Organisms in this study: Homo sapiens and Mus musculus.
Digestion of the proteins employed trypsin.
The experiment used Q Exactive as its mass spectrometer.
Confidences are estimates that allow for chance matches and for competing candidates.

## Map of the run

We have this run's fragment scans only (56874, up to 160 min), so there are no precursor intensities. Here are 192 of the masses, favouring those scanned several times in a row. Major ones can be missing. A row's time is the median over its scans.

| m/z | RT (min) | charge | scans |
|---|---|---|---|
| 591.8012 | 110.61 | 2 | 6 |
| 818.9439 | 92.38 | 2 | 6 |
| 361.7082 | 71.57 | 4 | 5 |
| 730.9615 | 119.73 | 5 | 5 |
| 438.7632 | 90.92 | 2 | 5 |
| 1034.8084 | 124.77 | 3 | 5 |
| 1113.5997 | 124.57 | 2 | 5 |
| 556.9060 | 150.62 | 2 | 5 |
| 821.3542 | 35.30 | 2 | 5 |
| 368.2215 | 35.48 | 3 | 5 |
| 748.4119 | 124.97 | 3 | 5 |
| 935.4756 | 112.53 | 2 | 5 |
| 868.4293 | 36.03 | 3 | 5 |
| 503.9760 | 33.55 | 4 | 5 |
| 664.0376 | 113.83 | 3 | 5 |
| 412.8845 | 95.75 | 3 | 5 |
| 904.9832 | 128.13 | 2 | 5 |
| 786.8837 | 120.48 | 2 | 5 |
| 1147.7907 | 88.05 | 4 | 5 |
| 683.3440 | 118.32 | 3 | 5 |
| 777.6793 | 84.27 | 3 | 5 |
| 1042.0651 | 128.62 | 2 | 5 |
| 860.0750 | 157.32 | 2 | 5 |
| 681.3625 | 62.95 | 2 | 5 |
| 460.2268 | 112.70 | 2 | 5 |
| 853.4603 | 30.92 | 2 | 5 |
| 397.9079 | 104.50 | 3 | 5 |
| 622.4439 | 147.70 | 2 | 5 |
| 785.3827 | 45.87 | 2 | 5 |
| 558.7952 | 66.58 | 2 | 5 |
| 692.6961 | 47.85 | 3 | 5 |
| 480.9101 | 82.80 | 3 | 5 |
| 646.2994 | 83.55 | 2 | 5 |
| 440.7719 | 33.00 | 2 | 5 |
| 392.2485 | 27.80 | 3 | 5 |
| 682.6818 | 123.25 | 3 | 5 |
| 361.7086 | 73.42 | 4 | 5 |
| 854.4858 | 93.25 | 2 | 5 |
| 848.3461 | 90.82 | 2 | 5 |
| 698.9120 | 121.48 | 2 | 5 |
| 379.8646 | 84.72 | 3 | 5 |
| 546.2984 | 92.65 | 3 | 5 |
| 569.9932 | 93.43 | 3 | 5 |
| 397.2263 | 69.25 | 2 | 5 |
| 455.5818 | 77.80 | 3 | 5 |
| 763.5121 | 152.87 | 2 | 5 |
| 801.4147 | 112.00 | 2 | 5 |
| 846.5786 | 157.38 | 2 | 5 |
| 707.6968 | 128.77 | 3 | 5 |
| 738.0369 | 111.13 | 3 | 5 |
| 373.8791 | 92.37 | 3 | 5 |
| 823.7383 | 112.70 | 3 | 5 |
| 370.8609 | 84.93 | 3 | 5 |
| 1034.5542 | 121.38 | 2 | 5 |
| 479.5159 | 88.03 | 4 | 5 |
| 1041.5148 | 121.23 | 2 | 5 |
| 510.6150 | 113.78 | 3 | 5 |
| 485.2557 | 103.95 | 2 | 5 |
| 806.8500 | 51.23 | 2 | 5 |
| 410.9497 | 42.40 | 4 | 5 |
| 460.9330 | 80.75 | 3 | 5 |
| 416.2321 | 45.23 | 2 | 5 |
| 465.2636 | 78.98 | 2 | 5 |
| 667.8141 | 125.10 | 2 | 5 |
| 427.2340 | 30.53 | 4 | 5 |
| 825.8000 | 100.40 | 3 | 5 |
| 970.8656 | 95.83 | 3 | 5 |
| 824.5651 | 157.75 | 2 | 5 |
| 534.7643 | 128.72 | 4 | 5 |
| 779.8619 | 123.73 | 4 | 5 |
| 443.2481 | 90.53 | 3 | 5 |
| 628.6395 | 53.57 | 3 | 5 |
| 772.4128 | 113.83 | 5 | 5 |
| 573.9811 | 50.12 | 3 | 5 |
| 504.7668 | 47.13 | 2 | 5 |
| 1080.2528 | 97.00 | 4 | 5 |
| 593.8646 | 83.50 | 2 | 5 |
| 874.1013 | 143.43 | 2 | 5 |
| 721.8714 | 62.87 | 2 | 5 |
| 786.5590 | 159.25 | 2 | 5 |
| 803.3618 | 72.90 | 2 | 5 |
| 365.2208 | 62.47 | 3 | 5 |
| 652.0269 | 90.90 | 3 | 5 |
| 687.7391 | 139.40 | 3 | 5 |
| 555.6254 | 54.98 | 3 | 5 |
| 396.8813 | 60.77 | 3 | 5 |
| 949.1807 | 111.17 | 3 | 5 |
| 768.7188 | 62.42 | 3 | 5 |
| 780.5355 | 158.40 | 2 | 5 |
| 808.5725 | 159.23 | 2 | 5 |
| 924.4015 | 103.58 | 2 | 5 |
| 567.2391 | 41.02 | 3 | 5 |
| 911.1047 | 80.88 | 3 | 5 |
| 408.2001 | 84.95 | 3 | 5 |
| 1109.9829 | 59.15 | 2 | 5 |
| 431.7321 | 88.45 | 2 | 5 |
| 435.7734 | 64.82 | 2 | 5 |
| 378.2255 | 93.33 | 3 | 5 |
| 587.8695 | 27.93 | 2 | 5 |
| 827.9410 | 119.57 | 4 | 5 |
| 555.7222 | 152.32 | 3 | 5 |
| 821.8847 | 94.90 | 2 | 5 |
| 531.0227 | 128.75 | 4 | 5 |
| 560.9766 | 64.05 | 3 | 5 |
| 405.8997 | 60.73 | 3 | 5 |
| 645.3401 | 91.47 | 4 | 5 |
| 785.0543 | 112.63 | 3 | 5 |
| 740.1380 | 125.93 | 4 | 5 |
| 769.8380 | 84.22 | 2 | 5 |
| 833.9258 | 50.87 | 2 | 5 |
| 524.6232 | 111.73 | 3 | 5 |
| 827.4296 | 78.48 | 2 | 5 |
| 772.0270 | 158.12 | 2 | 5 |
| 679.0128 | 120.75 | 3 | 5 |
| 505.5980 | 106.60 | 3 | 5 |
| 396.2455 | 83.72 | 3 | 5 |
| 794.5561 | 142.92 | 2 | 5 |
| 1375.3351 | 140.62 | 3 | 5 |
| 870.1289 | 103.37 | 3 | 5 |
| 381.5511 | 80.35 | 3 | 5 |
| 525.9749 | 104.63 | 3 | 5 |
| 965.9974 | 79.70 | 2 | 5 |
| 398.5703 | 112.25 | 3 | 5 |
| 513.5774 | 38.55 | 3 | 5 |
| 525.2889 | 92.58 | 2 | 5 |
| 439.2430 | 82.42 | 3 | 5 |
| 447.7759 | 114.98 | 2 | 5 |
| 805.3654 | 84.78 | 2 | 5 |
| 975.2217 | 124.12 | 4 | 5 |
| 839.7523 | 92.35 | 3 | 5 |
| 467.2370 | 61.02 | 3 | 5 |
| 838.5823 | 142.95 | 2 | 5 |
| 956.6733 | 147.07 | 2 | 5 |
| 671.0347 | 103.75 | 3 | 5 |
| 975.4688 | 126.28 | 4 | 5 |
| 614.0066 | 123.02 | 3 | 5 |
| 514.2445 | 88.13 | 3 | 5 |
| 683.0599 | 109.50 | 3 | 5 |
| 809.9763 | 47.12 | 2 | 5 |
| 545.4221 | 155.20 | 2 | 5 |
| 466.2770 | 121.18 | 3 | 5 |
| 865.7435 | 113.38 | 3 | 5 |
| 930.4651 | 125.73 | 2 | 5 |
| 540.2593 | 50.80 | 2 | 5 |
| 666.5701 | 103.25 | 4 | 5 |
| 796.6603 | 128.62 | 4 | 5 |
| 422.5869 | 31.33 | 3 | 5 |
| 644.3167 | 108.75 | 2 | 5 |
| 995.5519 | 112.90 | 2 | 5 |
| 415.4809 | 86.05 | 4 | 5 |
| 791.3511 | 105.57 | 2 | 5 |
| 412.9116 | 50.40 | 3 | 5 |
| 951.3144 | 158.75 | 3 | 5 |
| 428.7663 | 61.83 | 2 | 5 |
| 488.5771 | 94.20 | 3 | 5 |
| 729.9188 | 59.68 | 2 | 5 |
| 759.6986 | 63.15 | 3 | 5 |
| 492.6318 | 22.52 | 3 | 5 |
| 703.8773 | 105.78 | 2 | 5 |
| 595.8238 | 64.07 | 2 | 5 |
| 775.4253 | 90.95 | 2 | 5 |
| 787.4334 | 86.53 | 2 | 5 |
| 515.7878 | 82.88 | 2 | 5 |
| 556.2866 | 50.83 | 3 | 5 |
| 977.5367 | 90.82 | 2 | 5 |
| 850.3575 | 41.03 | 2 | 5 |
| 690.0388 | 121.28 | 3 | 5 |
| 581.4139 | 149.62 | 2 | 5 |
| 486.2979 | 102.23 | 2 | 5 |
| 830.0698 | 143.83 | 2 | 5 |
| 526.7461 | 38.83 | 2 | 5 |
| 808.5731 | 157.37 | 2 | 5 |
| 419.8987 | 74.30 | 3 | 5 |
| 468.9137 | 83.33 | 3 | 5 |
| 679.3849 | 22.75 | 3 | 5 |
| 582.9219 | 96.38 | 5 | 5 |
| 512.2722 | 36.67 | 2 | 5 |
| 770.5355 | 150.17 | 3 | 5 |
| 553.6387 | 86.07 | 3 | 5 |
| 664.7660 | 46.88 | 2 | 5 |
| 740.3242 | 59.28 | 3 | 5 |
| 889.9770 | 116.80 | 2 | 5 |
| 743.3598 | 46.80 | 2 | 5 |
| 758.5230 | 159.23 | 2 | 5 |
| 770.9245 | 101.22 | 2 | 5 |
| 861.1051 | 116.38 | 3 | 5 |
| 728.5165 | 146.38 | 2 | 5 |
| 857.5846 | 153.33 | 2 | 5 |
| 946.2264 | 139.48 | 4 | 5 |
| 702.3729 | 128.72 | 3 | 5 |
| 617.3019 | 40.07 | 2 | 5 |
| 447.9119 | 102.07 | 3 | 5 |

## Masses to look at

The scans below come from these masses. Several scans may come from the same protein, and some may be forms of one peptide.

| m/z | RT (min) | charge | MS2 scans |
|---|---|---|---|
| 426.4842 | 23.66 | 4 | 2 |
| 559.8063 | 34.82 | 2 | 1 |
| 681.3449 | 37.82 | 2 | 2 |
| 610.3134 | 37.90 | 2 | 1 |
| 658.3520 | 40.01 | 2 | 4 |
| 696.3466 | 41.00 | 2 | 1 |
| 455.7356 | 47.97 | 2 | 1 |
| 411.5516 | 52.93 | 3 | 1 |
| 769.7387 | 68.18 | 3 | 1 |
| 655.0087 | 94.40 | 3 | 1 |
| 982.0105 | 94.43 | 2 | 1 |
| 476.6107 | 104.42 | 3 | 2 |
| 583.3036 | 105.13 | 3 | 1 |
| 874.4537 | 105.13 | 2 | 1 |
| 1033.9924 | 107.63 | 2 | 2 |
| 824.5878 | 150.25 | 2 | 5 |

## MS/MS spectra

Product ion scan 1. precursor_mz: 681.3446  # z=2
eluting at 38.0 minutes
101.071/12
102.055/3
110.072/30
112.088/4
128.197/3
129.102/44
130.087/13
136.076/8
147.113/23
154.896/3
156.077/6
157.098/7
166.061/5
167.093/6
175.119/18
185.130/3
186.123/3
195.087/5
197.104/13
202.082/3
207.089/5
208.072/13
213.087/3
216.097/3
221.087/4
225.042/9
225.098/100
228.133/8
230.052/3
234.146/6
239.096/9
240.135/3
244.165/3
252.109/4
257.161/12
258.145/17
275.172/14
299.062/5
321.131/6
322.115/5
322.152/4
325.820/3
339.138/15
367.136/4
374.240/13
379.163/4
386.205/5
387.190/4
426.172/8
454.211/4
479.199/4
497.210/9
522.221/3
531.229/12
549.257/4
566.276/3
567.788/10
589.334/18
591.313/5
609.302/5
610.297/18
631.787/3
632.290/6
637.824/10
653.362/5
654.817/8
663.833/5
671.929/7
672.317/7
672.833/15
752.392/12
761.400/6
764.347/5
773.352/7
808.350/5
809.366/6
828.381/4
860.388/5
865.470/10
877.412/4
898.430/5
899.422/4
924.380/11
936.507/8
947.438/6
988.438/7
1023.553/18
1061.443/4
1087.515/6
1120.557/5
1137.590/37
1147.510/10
Top hit: SHNSALYSQVQK
Probability correct: 99%
Also possible: none close
Source protein: Docking protein 1 (DOK1, Q99704)
Peaks accounted for:
- 101.07: immonium Q
- 110.07: immonium H
- 129.10: y1-H2O
- 130.09: y1-NH3
- 136.08: immonium Y
- 147.11: y1
- 185.13: int(AL)
- 197.10: a2
- 202.08: int(NS)
- 207.09: b2-H2O
- 216.10: int(SQ)
- 225.10: b2
- 228.13: int(QV)
- 252.11: int(HN)
- 257.16: y2-H2O
- 258.15: y2-NH3
- 275.17: y2
- 321.13: b3-H2O
- 322.12: b3-NH3
- 339.14: b3
- 374.24: y3
- 379.16: int(YSQ)
- 386.21: int(NSAL)
- 426.17: b4
- 479.20: b5-H2O
- 497.21: b5
- 589.33: y5
- 610.30: b6
- 637.82: y11²⁺
- 672.83: parent-NH3²⁺
- 752.39: y6
- 773.35: b7
- 860.39: b8
- 865.47: y7
- 936.51: y8
- 988.44: b9
- 1023.55: y9
- 1087.52: b10
- 1120.56: y10-NH3
- 1137.59: y10

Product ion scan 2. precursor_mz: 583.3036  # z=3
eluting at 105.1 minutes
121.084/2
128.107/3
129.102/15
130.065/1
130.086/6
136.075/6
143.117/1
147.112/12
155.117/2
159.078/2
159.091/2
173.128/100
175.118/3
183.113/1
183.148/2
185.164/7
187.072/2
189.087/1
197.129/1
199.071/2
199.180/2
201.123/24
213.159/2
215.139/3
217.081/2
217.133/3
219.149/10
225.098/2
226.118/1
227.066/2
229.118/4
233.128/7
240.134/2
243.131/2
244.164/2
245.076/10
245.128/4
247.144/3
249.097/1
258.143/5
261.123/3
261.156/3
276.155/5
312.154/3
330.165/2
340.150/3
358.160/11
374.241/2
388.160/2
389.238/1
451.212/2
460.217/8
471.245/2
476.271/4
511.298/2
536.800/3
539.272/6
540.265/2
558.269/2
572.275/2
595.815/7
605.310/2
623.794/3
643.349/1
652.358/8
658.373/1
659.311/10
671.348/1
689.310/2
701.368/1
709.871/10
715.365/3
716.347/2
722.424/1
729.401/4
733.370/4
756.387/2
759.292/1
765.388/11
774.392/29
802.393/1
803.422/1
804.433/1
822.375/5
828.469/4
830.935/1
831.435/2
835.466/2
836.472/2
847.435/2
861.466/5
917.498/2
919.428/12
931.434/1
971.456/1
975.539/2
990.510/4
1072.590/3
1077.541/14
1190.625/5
Top hit: SLEDLLSEKQESLEK
Probability correct: 99%
Also possible: none close
Source protein: Microtubule-associated tumor suppressor 1 (MTUS1, Q9ULD2)
Peaks accounted for:
- 129.10: y1-H2O
- 130.09: y1-NH3
- 147.11: y1
- 173.13: a2
- 183.11: b2-H2O
- 189.09: int(SE-CO)
- 199.07: int(SE-H2O)
- 201.12: b2
- 215.14: int(LE-CO)
- 217.08: int(SE)
- 227.07: int(ED-H2O)
- 229.12: int(DL)
- 243.13: int(LE)
- 245.08: int(ED)
- 258.14: y2-H2O
- 276.16: y2
- 312.15: b3-H2O
- 330.17: b3
- 340.15: int(LED-H2O)
- 358.16: int(LED)
- 389.24: y3
- 471.25: int(LEDL)
- 476.27: y4
- 539.27: y9²⁺
- 540.27: b5-H2O
- 595.82: y10²⁺
- 605.31: y5
- 643.35: y11-H2O²⁺
- 652.36: y11²⁺
- 709.87: y12²⁺
- 715.37: y6-H2O
- 716.35: y6-NH3
- 733.37: y6
- 765.39: y13-H2O²⁺
- 774.39: y13²⁺
- 830.94: y14²⁺
- 831.44: y14²⁺ M+1
- 861.47: y7
- 990.51: y8
- 1077.54: y9
- 1190.63: y10

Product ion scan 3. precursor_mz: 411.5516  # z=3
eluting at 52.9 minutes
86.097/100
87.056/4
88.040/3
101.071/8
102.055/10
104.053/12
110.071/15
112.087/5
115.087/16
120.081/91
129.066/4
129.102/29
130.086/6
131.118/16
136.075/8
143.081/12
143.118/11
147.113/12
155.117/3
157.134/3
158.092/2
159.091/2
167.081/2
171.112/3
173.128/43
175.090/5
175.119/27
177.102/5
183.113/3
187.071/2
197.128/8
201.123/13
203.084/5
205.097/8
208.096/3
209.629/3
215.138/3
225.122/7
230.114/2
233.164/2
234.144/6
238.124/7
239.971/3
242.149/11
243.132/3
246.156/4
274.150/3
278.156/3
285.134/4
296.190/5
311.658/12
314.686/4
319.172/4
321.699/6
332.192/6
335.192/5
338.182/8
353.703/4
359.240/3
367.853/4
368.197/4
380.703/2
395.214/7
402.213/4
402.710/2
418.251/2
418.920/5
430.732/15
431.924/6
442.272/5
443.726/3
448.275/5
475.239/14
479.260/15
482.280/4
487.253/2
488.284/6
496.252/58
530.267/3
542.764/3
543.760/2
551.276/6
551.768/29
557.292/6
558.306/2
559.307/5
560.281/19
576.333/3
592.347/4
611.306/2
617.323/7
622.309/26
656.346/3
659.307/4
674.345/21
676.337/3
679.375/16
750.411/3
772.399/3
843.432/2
Top hit: LQMALEESRR
Probability correct: 99%
Also possible: none close
Source protein: Epsin-2 (EPN2, O95208)
Peaks accounted for:
- 86.10: immonium L/I
- 101.07: immonium Q
- 102.06: immonium E
- 104.05: immonium M
- 112.09: immonium R-NH3
- 158.09: y1-NH3
- 175.12: y1
- 209.63: y3²⁺
- 225.12: b2-NH3
- 242.15: b2
- 274.15: y4²⁺
- 395.21: y6²⁺
- 418.25: y3
- 430.73: y7²⁺
- 496.25: y8²⁺
- 530.27: y4-NH3
- 551.28: y9-H2O²⁺
- 551.77: y9-NH3²⁺
- 560.28: y9²⁺
- 659.31: y5-NH3
- 676.34: y5
- 772.40: y6-NH3
- 843.43: y7-NH3
Likely also present: FGEEIAR, charge 2, m/z 411.21; its peaks: b2 205.10, y2 246.16, y3 359.24, y4 488.28, y5 617.32, y6 674.35

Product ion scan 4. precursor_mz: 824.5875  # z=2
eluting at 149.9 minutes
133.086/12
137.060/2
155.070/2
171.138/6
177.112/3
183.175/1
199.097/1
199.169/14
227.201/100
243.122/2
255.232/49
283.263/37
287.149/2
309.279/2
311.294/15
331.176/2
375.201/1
Top hit: unknown

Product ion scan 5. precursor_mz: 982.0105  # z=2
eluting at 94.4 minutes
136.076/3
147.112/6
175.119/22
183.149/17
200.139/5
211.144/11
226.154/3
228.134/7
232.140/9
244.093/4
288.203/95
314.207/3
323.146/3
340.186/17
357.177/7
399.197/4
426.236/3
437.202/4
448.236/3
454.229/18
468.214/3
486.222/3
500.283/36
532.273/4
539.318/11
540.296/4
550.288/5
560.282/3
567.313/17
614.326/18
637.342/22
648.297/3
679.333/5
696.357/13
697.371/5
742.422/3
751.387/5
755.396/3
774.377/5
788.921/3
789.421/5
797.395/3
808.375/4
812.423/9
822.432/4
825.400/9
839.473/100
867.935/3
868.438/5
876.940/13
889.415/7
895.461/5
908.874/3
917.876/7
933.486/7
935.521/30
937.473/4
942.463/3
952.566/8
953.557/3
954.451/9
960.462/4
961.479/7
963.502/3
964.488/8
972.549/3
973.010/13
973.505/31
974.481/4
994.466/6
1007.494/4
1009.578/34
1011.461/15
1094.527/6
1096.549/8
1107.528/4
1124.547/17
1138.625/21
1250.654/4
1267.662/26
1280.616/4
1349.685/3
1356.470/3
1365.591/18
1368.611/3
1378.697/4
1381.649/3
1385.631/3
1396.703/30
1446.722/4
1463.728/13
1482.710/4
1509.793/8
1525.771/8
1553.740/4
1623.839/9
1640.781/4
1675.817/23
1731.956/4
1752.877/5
Top hit: PLENLEEEGLPKNPDLR
Probability correct: 99%
Also possible: none close
Source protein: 26S proteasome non-ATPase regulatory subunit 6 (PSMD6, Q15008)
Peaks accounted for:
- 175.12: y1
- 183.15: a2
- 200.14: int(NL-CO)
- 211.14: b2
- 226.15: int(PK)
- 228.13: int(NL)
- 244.09: int(EN)
- 288.20: y2
- 340.19: b3
- 357.18: int(LEN)
- 426.24: a4
- 437.20: b4-NH3
- 454.23: b4
- 486.22: int(ENLE)
- 500.28: y4
- 539.32: a5
- 550.29: b5-NH3
- 567.31: b5
- 614.33: y5
- 679.33: b6-NH3
- 696.36: b6
- 742.42: y6
- 755.40: y13²⁺
- 808.38: b7-NH3
- 812.42: y14²⁺
- 825.40: b7
- 839.47: y7
- 867.94: y15-H2O²⁺
- 868.44: y15-H2O²⁺ M+1
- 876.94: y15²⁺
- 933.49: y16²⁺
- 935.52: y8-NH3
- 952.57: y8
- 954.45: b8
- 973.01: parent-H2O²⁺
- 973.51: parent-NH3²⁺
- 1009.58: y9
- 1011.46: b9
- 1096.55: a10
- 1107.53: b10-NH3
- 1124.55: b10
- 1138.63: y10
- 1267.66: y11
- 1349.69: b12
- 1378.70: y12-H2O
- 1396.70: y12
- 1446.72: b13-NH3
- 1463.73: b13
- 1509.79: y13
- 1623.84: y14
- 1675.82: b15
- 1752.88: y15

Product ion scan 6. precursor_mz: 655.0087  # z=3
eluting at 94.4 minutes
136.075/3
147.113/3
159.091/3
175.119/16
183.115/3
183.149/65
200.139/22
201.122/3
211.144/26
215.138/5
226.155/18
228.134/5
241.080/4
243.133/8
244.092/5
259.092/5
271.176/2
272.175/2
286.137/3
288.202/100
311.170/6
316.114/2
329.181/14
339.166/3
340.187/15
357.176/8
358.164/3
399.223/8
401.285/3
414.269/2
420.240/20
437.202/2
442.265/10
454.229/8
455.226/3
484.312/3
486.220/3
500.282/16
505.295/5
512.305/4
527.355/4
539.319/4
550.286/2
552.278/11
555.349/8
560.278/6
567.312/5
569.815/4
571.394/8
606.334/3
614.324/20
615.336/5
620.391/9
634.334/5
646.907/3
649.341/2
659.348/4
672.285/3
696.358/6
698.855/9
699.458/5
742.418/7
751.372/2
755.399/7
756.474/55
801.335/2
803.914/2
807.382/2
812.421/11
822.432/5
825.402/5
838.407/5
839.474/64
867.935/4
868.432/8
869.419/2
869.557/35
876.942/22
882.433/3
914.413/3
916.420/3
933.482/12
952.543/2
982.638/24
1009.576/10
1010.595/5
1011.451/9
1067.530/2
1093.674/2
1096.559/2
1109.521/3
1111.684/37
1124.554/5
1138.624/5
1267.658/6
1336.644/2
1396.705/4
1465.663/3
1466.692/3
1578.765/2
The same neutral mass as scan 5, at another charge and at about the same time. Shared peaks include that scan's y9, y10, y11, y12, y13²⁺, y14²⁺, y15²⁺ and y16²⁺.
Top hit: PLENLEEEGLPKNPDLR
Probability correct: 99%
Also possible: none close
Source protein: 26S proteasome non-ATPase regulatory subunit 6 (PSMD6, Q15008)
Peaks accounted for:
- 175.12: y1
- 183.15: a2
- 200.14: int(NL-CO)
- 211.14: b2
- 215.14: int(LE-CO)
- 226.16: int(PK)
- 228.13: int(NL)
- 241.08: int(EE-H2O)
- 243.13: int(LE)
- 244.09: int(EN)
- 259.09: int(EE)
- 271.18: y2-NH3
- 288.20: y2
- 316.11: int(EEG)
- 339.17: int(LEN-H2O)
- 340.19: b3
- 357.18: int(LEN)
- 420.24: y7²⁺
- 437.20: b4-NH3
- 454.23: b4
- 455.23: int(KNPD)
- 486.22: int(ENLE)
- 500.28: y4
- 505.30: y9²⁺
- 539.32: a5
- 550.29: b5-NH3
- 552.28: int(PKNPD)
- 567.31: b5
- 569.82: y10²⁺
- 614.32: y5
- 634.33: y11²⁺
- 649.34: parent-NH3³⁺
- 696.36: b6
- 698.86: y12²⁺
- 742.42: y6
- 755.40: y13²⁺
- 803.91: y14-NH3²⁺
- 807.38: b7-H2O
- 812.42: y14²⁺
- 825.40: b7
- 838.41: b15²⁺
- 839.47: y7
- 867.94: y15-H2O²⁺
- 868.43: y15-NH3²⁺
- 876.94: y15²⁺
- 933.48: y16²⁺
- 1009.58: y9
- 1011.45: b9
- 1124.55: b10
- 1138.62: y10
- 1267.66: y11
- 1396.71: y12

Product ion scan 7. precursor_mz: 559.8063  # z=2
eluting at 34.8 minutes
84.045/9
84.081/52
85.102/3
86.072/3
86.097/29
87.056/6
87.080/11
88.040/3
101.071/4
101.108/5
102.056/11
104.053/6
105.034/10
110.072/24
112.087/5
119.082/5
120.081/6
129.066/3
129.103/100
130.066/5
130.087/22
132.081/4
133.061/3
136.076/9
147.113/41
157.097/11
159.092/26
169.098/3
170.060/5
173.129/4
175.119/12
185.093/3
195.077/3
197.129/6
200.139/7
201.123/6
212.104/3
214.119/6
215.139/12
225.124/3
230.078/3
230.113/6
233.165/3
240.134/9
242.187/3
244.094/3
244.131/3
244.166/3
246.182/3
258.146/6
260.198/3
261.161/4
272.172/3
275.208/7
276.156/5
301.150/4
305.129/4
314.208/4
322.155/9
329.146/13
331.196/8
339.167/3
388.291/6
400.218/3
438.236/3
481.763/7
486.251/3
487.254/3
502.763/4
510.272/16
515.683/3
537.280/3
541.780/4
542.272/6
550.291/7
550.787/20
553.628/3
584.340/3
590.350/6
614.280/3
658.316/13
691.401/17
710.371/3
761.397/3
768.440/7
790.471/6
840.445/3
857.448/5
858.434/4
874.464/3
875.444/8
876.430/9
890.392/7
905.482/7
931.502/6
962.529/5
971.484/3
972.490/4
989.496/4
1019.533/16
Top hit: VGGDVTSDKLK
Probability correct: 99%
Also possible: none close
Source protein: Leucine--tRNA ligase, mitochondrial (LARS2, Q15031)
Peaks accounted for:
- 84.08: immonium K-NH3
- 86.10: immonium L/I
- 88.04: immonium D
- 101.11: immonium K
- 129.10: a2
- 130.09: y1-NH3
- 147.11: y1
- 157.10: b2
- 214.12: b3
- 230.08: int(GGD)
- 242.19: y2-H2O
- 260.20: y2
- 301.15: a4
- 329.15: b4
- 388.29: y3
- 481.76: y9²⁺
- 510.27: y10²⁺
- 590.35: y5
- 691.40: y6
- 790.47: y7
- 905.48: y8
- 962.53: y9
- 972.49: b10
- 1019.53: y10

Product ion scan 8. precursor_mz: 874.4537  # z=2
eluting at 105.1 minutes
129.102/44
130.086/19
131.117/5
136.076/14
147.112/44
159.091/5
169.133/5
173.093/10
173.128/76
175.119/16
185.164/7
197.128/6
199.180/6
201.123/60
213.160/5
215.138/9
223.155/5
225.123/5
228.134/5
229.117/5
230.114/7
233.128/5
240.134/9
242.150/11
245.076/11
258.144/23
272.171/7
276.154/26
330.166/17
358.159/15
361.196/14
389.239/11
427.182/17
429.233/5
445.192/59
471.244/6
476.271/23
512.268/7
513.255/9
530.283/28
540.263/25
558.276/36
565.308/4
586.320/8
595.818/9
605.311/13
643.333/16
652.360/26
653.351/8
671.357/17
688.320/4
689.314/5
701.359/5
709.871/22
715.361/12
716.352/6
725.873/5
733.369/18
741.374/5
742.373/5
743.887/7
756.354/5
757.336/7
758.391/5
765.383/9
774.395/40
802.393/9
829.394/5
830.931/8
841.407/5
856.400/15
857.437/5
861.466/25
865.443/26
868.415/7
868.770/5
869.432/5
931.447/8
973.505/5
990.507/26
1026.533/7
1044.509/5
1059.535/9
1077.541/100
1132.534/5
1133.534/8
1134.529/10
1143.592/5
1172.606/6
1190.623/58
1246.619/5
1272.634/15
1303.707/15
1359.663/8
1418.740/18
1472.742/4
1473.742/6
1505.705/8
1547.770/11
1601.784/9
The same neutral mass as scan 2, at another charge and at about the same time. The peaks in common include that scan's y8, y9, y10, y10²⁺, y11²⁺, y12²⁺, y13²⁺ and y14²⁺.
Top hit: SLEDLLSEKQESLEK
Probability correct: 99%
Also possible: none close
Source protein: Microtubule-associated tumor suppressor 1 (MTUS1, Q9ULD2)
Peaks accounted for:
- 129.10: y1-H2O
- 130.09: y1-NH3
- 147.11: y1
- 173.13: a2
- 201.12: b2
- 229.12: int(DL)
- 245.08: int(ED)
- 258.14: y2-H2O
- 276.15: y2
- 330.17: b3
- 358.16: int(LED)
- 389.24: y3
- 427.18: b4-H2O
- 429.23: int(DLLS)
- 445.19: b4
- 471.24: int(LEDL)
- 476.27: y4
- 530.28: a5
- 540.26: b5-H2O
- 558.28: b5
- 595.82: y10²⁺
- 605.31: y5
- 652.36: y11²⁺
- 653.35: b6-H2O
- 671.36: b6
- 701.36: y12-NH3²⁺
- 709.87: y12²⁺
- 715.36: y6-H2O
- 716.35: y6-NH3
- 733.37: y6
- 758.39: b7
- 765.38: y13-H2O²⁺
- 774.40: y13²⁺
- 830.93: y14²⁺
- 861.47: y7
- 865.44: parent-H2O²⁺
- 869.43: b8-H2O
- 990.51: y8
- 1059.54: y9-H2O
- 1077.54: y9
- 1143.59: b10
- 1172.61: y10-H2O
- 1190.62: y10
- 1272.63: b11
- 1303.71: y11
- 1359.66: b12
- 1418.74: y12
- 1472.74: b13
- 1473.74: b13 M+1
- 1547.77: y13
- 1601.78: b14

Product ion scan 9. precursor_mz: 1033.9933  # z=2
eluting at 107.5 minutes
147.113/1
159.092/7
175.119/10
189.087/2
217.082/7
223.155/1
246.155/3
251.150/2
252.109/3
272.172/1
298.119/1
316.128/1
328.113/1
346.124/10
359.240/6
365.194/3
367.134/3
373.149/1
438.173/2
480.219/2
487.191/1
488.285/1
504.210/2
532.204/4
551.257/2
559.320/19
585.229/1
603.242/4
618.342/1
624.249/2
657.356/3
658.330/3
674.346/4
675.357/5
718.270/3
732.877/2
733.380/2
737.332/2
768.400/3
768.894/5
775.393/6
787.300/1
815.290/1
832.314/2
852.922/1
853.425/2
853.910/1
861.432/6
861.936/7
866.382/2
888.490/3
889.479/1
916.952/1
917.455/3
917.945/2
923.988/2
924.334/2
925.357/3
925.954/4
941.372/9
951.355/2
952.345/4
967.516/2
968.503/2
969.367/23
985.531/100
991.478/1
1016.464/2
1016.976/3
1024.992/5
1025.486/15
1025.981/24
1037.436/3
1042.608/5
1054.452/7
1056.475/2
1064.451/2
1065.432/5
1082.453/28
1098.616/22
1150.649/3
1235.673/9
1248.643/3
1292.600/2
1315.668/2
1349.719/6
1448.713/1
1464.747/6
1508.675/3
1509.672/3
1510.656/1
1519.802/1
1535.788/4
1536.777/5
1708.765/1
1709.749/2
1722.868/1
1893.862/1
Top hit: SEEWADNHLPLTDAELAR
Probability correct: 99%
Also possible: none close
Source protein: Perilipin-3 (PLIN3, O60664)
Peaks accounted for:
- 159.09: immonium W
- 175.12: y1
- 189.09: a2
- 217.08: b2
- 223.16: int(HL-CO)
- 246.16: y2
- 251.15: int(HL)
- 252.11: int(NH)
- 298.12: int(EW-H2O)
- 316.13: int(EW)
- 328.11: b3-H2O
- 346.12: b3
- 359.24: y3
- 365.19: int(NHL)
- 367.13: int(DNH)
- 373.15: int(WAD)
- 438.17: int(ADNH)
- 480.22: int(DNHL)
- 487.19: int(WADN)
- 488.29: y4
- 504.21: a4
- 532.20: b4
- 559.32: y5
- 585.23: b5-H2O
- 603.24: b5
- 618.34: y11²⁺
- 674.35: y6
- 675.36: y12²⁺
- 718.27: b6
- 732.88: y13²⁺
- 733.38: y13²⁺ M+1
- 768.40: y14²⁺
- 775.39: y7
- 815.29: b7-NH3
- 832.31: b7
- 852.92: y15-NH3²⁺
- 861.43: y15²⁺
- 861.94: y15²⁺ M+1
- 916.95: y16-H2O²⁺
- 925.95: y16²⁺
- 941.37: a8
- 951.36: b8-H2O
- 952.35: b8-NH3
- 967.52: y9-H2O
- 968.50: y9-NH3
- 969.37: b8
- 985.53: y9
- 1024.99: parent-H2O²⁺
- 1025.49: parent-NH3²⁺
- 1025.98: parent-NH3²⁺ M+1
- 1054.45: a9
- 1064.45: b9-H2O
- 1065.43: b9-NH3
- 1082.45: b9
- 1098.62: y10
- 1235.67: y11
- 1292.60: b11
- 1349.72: y12
- 1464.75: y13
- 1508.68: b13
- 1509.67: b13 M+1
- 1535.79: y14

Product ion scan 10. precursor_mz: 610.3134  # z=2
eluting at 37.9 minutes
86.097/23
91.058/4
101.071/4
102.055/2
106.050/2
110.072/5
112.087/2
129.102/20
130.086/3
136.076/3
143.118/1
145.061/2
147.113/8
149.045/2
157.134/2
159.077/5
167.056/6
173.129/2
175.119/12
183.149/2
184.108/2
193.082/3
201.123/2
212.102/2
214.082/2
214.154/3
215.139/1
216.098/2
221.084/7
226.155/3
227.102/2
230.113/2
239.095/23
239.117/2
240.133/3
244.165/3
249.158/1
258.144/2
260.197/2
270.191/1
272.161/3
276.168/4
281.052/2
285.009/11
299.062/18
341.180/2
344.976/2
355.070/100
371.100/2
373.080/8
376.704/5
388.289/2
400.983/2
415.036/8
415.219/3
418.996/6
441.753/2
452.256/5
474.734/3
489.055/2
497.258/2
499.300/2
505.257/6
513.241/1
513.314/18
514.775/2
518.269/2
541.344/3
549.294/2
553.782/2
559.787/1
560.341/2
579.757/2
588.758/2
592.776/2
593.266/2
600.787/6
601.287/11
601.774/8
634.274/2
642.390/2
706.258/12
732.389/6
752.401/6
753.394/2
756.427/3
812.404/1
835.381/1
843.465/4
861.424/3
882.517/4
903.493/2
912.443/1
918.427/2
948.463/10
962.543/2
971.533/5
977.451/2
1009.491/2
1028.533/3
Top hit: TGLSEGDGDKLK
Probability correct: 99%
Also possible: none close
Source protein: Rho GTPase-activating protein 21 (ARHGAP21, Q5T5U3)
Peaks accounted for:
- 86.10: immonium L/I
- 102.06: immonium E
- 129.10: y1-H2O
- 130.09: y1-NH3
- 147.11: y1
- 159.08: b2
- 244.17: a3
- 260.20: y2
- 272.16: b3
- 341.18: b4-H2O
- 388.29: y3
- 474.73: y9²⁺
- 559.79: y11²⁺
- 560.34: y5
- 732.39: y7
- 861.42: y8
- 948.46: y9

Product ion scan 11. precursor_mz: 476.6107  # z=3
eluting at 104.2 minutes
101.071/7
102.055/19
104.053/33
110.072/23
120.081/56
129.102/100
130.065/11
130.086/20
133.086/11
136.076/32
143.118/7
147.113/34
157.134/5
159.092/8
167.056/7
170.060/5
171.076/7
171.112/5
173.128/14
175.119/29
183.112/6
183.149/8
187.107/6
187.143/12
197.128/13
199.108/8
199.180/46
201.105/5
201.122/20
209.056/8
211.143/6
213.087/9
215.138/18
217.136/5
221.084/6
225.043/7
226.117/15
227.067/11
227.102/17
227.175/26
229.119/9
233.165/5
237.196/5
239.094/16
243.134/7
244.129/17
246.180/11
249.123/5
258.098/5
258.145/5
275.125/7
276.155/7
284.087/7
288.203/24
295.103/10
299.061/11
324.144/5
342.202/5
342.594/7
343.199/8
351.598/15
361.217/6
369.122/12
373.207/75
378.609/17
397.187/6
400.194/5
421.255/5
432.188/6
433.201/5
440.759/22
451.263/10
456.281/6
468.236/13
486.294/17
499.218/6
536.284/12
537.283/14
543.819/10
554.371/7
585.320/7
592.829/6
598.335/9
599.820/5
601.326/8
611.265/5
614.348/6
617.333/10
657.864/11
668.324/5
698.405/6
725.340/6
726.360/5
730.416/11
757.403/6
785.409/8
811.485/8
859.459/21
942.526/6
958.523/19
Top hit: LLDKVELMLPEK
Probability correct: 99%
Also possible: none close
Source protein: Mitochondrial pyruvate carrier 2 (MPC2, O95563)
Peaks accounted for:
- 102.06: immonium E
- 104.05: immonium M
- 129.10: y1-H2O
- 130.09: y1-NH3
- 147.11: y1
- 187.11: y3²⁺
- 199.18: a2
- 227.18: b2
- 258.15: y2-H2O
- 276.16: y2
- 342.20: b3
- 343.20: int(DKV)
- 373.21: y3
- 456.28: int(LDKV)
- 486.29: y4
- 543.82: y9²⁺
- 601.33: y10²⁺
- 617.33: y5
- 657.86: y11²⁺
- 698.41: b6
- 730.42: y6
- 811.49: b7
- 859.46: y7
- 942.53: b8
- 958.52: y8

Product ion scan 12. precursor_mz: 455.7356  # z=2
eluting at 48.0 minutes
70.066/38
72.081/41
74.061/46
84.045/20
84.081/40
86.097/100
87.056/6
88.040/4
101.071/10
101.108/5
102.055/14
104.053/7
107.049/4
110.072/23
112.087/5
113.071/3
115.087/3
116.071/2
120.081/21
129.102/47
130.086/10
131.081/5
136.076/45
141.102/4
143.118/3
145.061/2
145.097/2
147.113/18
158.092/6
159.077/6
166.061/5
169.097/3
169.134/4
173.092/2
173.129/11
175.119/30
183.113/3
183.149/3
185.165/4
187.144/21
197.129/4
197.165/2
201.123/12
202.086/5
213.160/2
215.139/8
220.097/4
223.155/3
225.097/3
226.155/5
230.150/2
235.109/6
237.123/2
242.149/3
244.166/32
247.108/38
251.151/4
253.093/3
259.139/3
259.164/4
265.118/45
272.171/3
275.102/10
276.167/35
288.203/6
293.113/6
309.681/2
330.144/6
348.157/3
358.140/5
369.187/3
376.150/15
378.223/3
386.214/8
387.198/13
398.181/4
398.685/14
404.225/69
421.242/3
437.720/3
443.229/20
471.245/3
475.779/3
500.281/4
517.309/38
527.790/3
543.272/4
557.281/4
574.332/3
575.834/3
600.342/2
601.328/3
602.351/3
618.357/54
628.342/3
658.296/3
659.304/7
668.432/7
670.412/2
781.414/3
Top hit: EYTLQTR
Probability correct: 99%
Also possible: none close
Source protein: Leucine--tRNA ligase, mitochondrial (LARS2, Q15031)
Peaks accounted for:
- 74.06: immonium T
- 84.05: immonium E-H2O
- 86.10: immonium L/I
- 101.07: immonium Q
- 102.06: a1
- 112.09: immonium R-NH3
- 136.08: immonium Y
- 158.09: y1-NH3
- 175.12: y1
- 187.14: int(TL-CO)
- 197.13: int(TL-H2O)
- 215.14: int(TL)
- 242.15: int(LQ)
- 259.14: y2-NH3
- 265.12: a2
- 275.10: b2-H2O
- 276.17: y2
- 293.11: b2
- 309.68: y5²⁺
- 376.15: b3-H2O
- 386.21: y3-H2O
- 387.20: y3-NH3
- 404.23: y3
- 500.28: y4-NH3
- 517.31: y4
- 600.34: y5-H2O
- 601.33: y5-NH3
- 618.36: y5
- 781.41: y6

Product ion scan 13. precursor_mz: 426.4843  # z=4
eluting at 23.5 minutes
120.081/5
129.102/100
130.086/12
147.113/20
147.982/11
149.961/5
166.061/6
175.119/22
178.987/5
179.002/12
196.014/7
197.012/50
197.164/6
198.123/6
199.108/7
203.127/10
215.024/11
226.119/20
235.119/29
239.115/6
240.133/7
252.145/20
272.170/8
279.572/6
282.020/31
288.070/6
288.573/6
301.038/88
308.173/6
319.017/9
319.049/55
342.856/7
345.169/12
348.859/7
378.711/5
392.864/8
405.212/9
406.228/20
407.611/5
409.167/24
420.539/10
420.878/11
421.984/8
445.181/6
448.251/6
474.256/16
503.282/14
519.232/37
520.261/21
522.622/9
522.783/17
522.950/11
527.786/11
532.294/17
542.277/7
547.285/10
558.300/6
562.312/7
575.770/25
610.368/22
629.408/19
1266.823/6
Top hit: HPQKPAPHAVHPTGTK
Probability correct: 99%
Also possible: none close
Source protein: Solute carrier family 66 member 2 (SLC66A2, Q8N2U9)
Peaks accounted for:
- 129.10: y1-H2O
- 130.09: y1-NH3
- 147.11: y1
- 235.12: b2
- 252.15: y5²⁺
- 308.17: int(HAV)
- 345.17: b3-H2O
- 348.86: y10³⁺
- 378.71: b7²⁺
- 406.23: y4
- 421.98: parent-H2O⁴⁺
- 474.26: y9²⁺
- 503.28: y5
- 522.62: y15³⁺
- 522.78: y10²⁺
- 532.29: b10²⁺
- 558.30: y11²⁺

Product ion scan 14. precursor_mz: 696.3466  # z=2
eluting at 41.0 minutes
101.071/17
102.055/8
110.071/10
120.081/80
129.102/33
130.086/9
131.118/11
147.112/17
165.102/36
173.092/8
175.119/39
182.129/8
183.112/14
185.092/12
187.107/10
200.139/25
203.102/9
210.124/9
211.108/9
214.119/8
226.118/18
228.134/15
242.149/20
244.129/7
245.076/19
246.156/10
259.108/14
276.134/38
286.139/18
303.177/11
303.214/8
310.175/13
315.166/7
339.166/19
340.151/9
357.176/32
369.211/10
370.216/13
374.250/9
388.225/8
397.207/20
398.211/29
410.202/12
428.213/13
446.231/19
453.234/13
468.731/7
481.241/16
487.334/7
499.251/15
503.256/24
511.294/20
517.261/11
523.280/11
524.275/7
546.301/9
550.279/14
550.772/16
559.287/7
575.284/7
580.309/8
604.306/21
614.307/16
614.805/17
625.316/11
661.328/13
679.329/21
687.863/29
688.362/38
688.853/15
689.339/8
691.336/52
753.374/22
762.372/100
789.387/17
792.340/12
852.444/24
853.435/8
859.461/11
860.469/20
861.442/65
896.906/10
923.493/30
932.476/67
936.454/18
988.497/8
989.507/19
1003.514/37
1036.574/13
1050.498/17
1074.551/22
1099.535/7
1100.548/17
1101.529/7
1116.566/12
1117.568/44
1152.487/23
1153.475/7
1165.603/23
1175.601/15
Top hit: FQQENEELKAR
Probability correct: 90%
Also possible: none close
Source protein: Microtubule-associated tumor suppressor 1 (MTUS1, Q9ULD2)
Peaks accounted for:
- 101.07: immonium Q
- 102.06: immonium E
- 120.08: immonium F
- 175.12: y1
- 246.16: y2
- 259.11: b2-NH3
- 276.13: b2
- 374.25: y3
- 487.33: y4
- 614.31: y10-NH3²⁺
- 614.81: y10-NH3²⁺ M+1
- 859.46: y7
- 988.50: y8
- 1099.54: y9-NH3
- 1116.57: y9

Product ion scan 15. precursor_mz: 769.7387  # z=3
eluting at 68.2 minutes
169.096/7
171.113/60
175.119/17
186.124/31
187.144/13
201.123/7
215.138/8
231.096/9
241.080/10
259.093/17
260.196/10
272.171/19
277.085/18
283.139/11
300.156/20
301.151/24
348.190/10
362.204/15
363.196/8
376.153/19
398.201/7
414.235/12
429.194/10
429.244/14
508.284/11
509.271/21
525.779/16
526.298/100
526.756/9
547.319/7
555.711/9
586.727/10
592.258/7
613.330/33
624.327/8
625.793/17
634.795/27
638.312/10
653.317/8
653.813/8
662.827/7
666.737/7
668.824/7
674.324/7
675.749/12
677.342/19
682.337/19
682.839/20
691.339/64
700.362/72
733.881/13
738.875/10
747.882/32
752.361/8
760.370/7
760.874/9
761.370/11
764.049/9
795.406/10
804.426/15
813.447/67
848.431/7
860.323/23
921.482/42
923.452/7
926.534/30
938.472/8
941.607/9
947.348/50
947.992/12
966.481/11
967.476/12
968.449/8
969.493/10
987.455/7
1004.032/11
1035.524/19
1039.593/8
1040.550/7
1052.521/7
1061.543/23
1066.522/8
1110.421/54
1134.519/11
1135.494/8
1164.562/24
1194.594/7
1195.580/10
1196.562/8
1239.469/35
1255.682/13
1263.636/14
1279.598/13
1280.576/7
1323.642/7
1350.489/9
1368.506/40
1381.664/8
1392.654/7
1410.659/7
Top hit: GKDLGTQNHTSELILSSPPGQK
Probability correct: 99%
Also possible: none close
Source protein: Microtubule-associated tumor suppressor 1 (MTUS1, Q9ULD2)
Peaks accounted for:
- 169.10: b2-NH3
- 171.11: int(LG)
- 186.12: b2
- 201.12: int(LS)
- 283.14: b3-H2O
- 301.15: b3
- 414.24: b4
- 429.24: y4
- 509.27: y5-NH3
- 526.30: y5
- 526.76: b10²⁺
- 613.33: y6
- 625.79: b12-H2O²⁺
- 634.80: b12²⁺
- 682.34: b13-H2O²⁺
- 682.84: b13-H2O²⁺ M+1
- 691.34: b13²⁺
- 700.36: b7
- 738.88: b14-H2O²⁺
- 747.88: b14²⁺
- 804.43: b15²⁺
- 813.45: y8
- 926.53: y9
- 1004.03: y19²⁺
- 1052.52: b10
- 1061.54: y20²⁺
- 1255.68: y12
- 1381.66: b13
Likely also present: M(+15.99)EVENPNYALTSR, charge 2, m/z 770.36; its peaks: y1 175.12, b2 277.09, y3 363.20, b3 376.15, y5 547.32, y8 921.48, y9 1035.52, y10 1164.56, y11 1263.64

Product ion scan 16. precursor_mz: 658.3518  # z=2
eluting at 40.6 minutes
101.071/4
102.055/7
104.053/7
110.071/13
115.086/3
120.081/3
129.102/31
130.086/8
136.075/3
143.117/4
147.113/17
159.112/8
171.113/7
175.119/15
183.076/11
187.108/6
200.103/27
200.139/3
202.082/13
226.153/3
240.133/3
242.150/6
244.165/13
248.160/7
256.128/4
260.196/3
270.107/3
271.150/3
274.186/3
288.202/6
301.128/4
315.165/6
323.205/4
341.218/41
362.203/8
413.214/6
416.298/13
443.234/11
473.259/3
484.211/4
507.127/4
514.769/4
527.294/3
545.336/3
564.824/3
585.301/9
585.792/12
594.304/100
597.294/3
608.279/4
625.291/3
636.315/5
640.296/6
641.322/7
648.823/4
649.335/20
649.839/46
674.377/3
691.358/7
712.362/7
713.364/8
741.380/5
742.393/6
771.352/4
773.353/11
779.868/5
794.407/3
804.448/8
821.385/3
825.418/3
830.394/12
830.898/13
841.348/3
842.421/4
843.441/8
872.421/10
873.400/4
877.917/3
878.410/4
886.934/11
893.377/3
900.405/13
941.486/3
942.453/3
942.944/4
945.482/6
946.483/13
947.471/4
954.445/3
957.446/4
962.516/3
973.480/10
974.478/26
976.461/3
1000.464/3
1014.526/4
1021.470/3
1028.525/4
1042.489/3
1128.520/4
Top hit: TVTWPEEGKLR
Probability correct: 45%
Also possible: none close
Source protein: Serine/threonine-protein phosphatase 1 regulatory subunit 10 (Ppp1r10, Q80W00, Mus musculus), if the peptide is right
Peaks accounted for:
- 102.06: immonium E
- 175.12: y1
- 288.20: y2
- 416.30: y3
- 585.30: b5
- 649.84: parent-NH3²⁺
- 900.41: b8
- 1014.53: y8

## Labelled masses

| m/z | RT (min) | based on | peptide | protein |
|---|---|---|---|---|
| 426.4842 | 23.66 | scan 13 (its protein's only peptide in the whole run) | HPQKPAPHAVHPTGTK | SLC66A2 (rests on one peptide) |
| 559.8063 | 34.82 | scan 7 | VGGDVTSDKLK | LARS2 |
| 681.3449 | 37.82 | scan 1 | SHNSALYSQVQK | DOK1 |
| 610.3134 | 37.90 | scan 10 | TGLSEGDGDKLK | ARHGAP21 |
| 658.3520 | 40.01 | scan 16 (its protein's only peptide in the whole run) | TVTWPEEGKLR (only a guess) | Ppp1r10, if the peptide is right (rests on one peptide) |
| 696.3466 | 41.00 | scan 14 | FQQENEELKAR | MTUS1 |
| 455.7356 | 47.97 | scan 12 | EYTLQTR | LARS2 |
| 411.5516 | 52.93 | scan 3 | LQMALEESRR | EPN2 |
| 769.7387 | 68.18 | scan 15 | GKDLGTQNHTSELILSSPPGQK | MTUS1 |
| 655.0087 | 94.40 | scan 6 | PLENLEEEGLPKNPDLR | PSMD6 |
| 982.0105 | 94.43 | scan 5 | PLENLEEEGLPKNPDLR | PSMD6 |
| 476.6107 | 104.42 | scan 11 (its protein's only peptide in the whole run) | LLDKVELMLPEK | MPC2 (rests on one peptide) |
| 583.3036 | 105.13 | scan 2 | SLEDLLSEKQESLEK | MTUS1 |
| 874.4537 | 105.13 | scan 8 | SLEDLLSEKQESLEK | MTUS1 |
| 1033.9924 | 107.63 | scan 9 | SEEWADNHLPLTDAELAR | PLIN3 |
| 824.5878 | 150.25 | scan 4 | unknown | - |

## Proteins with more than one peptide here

- Scans 2, 8, 14 and 15: 3 peptides of Microtubule-associated tumor suppressor 1 (MTUS1, Q9ULD2). These scans cover residues 383-404, 1083-1097 and 1181-1191 of its 1270 residues.
- Scans 7 and 12: 2 peptides of Leucine--tRNA ligase, mitochondrial (LARS2, Q15031). These scans cover residues 50-56 and 435-445 of its 903 residues.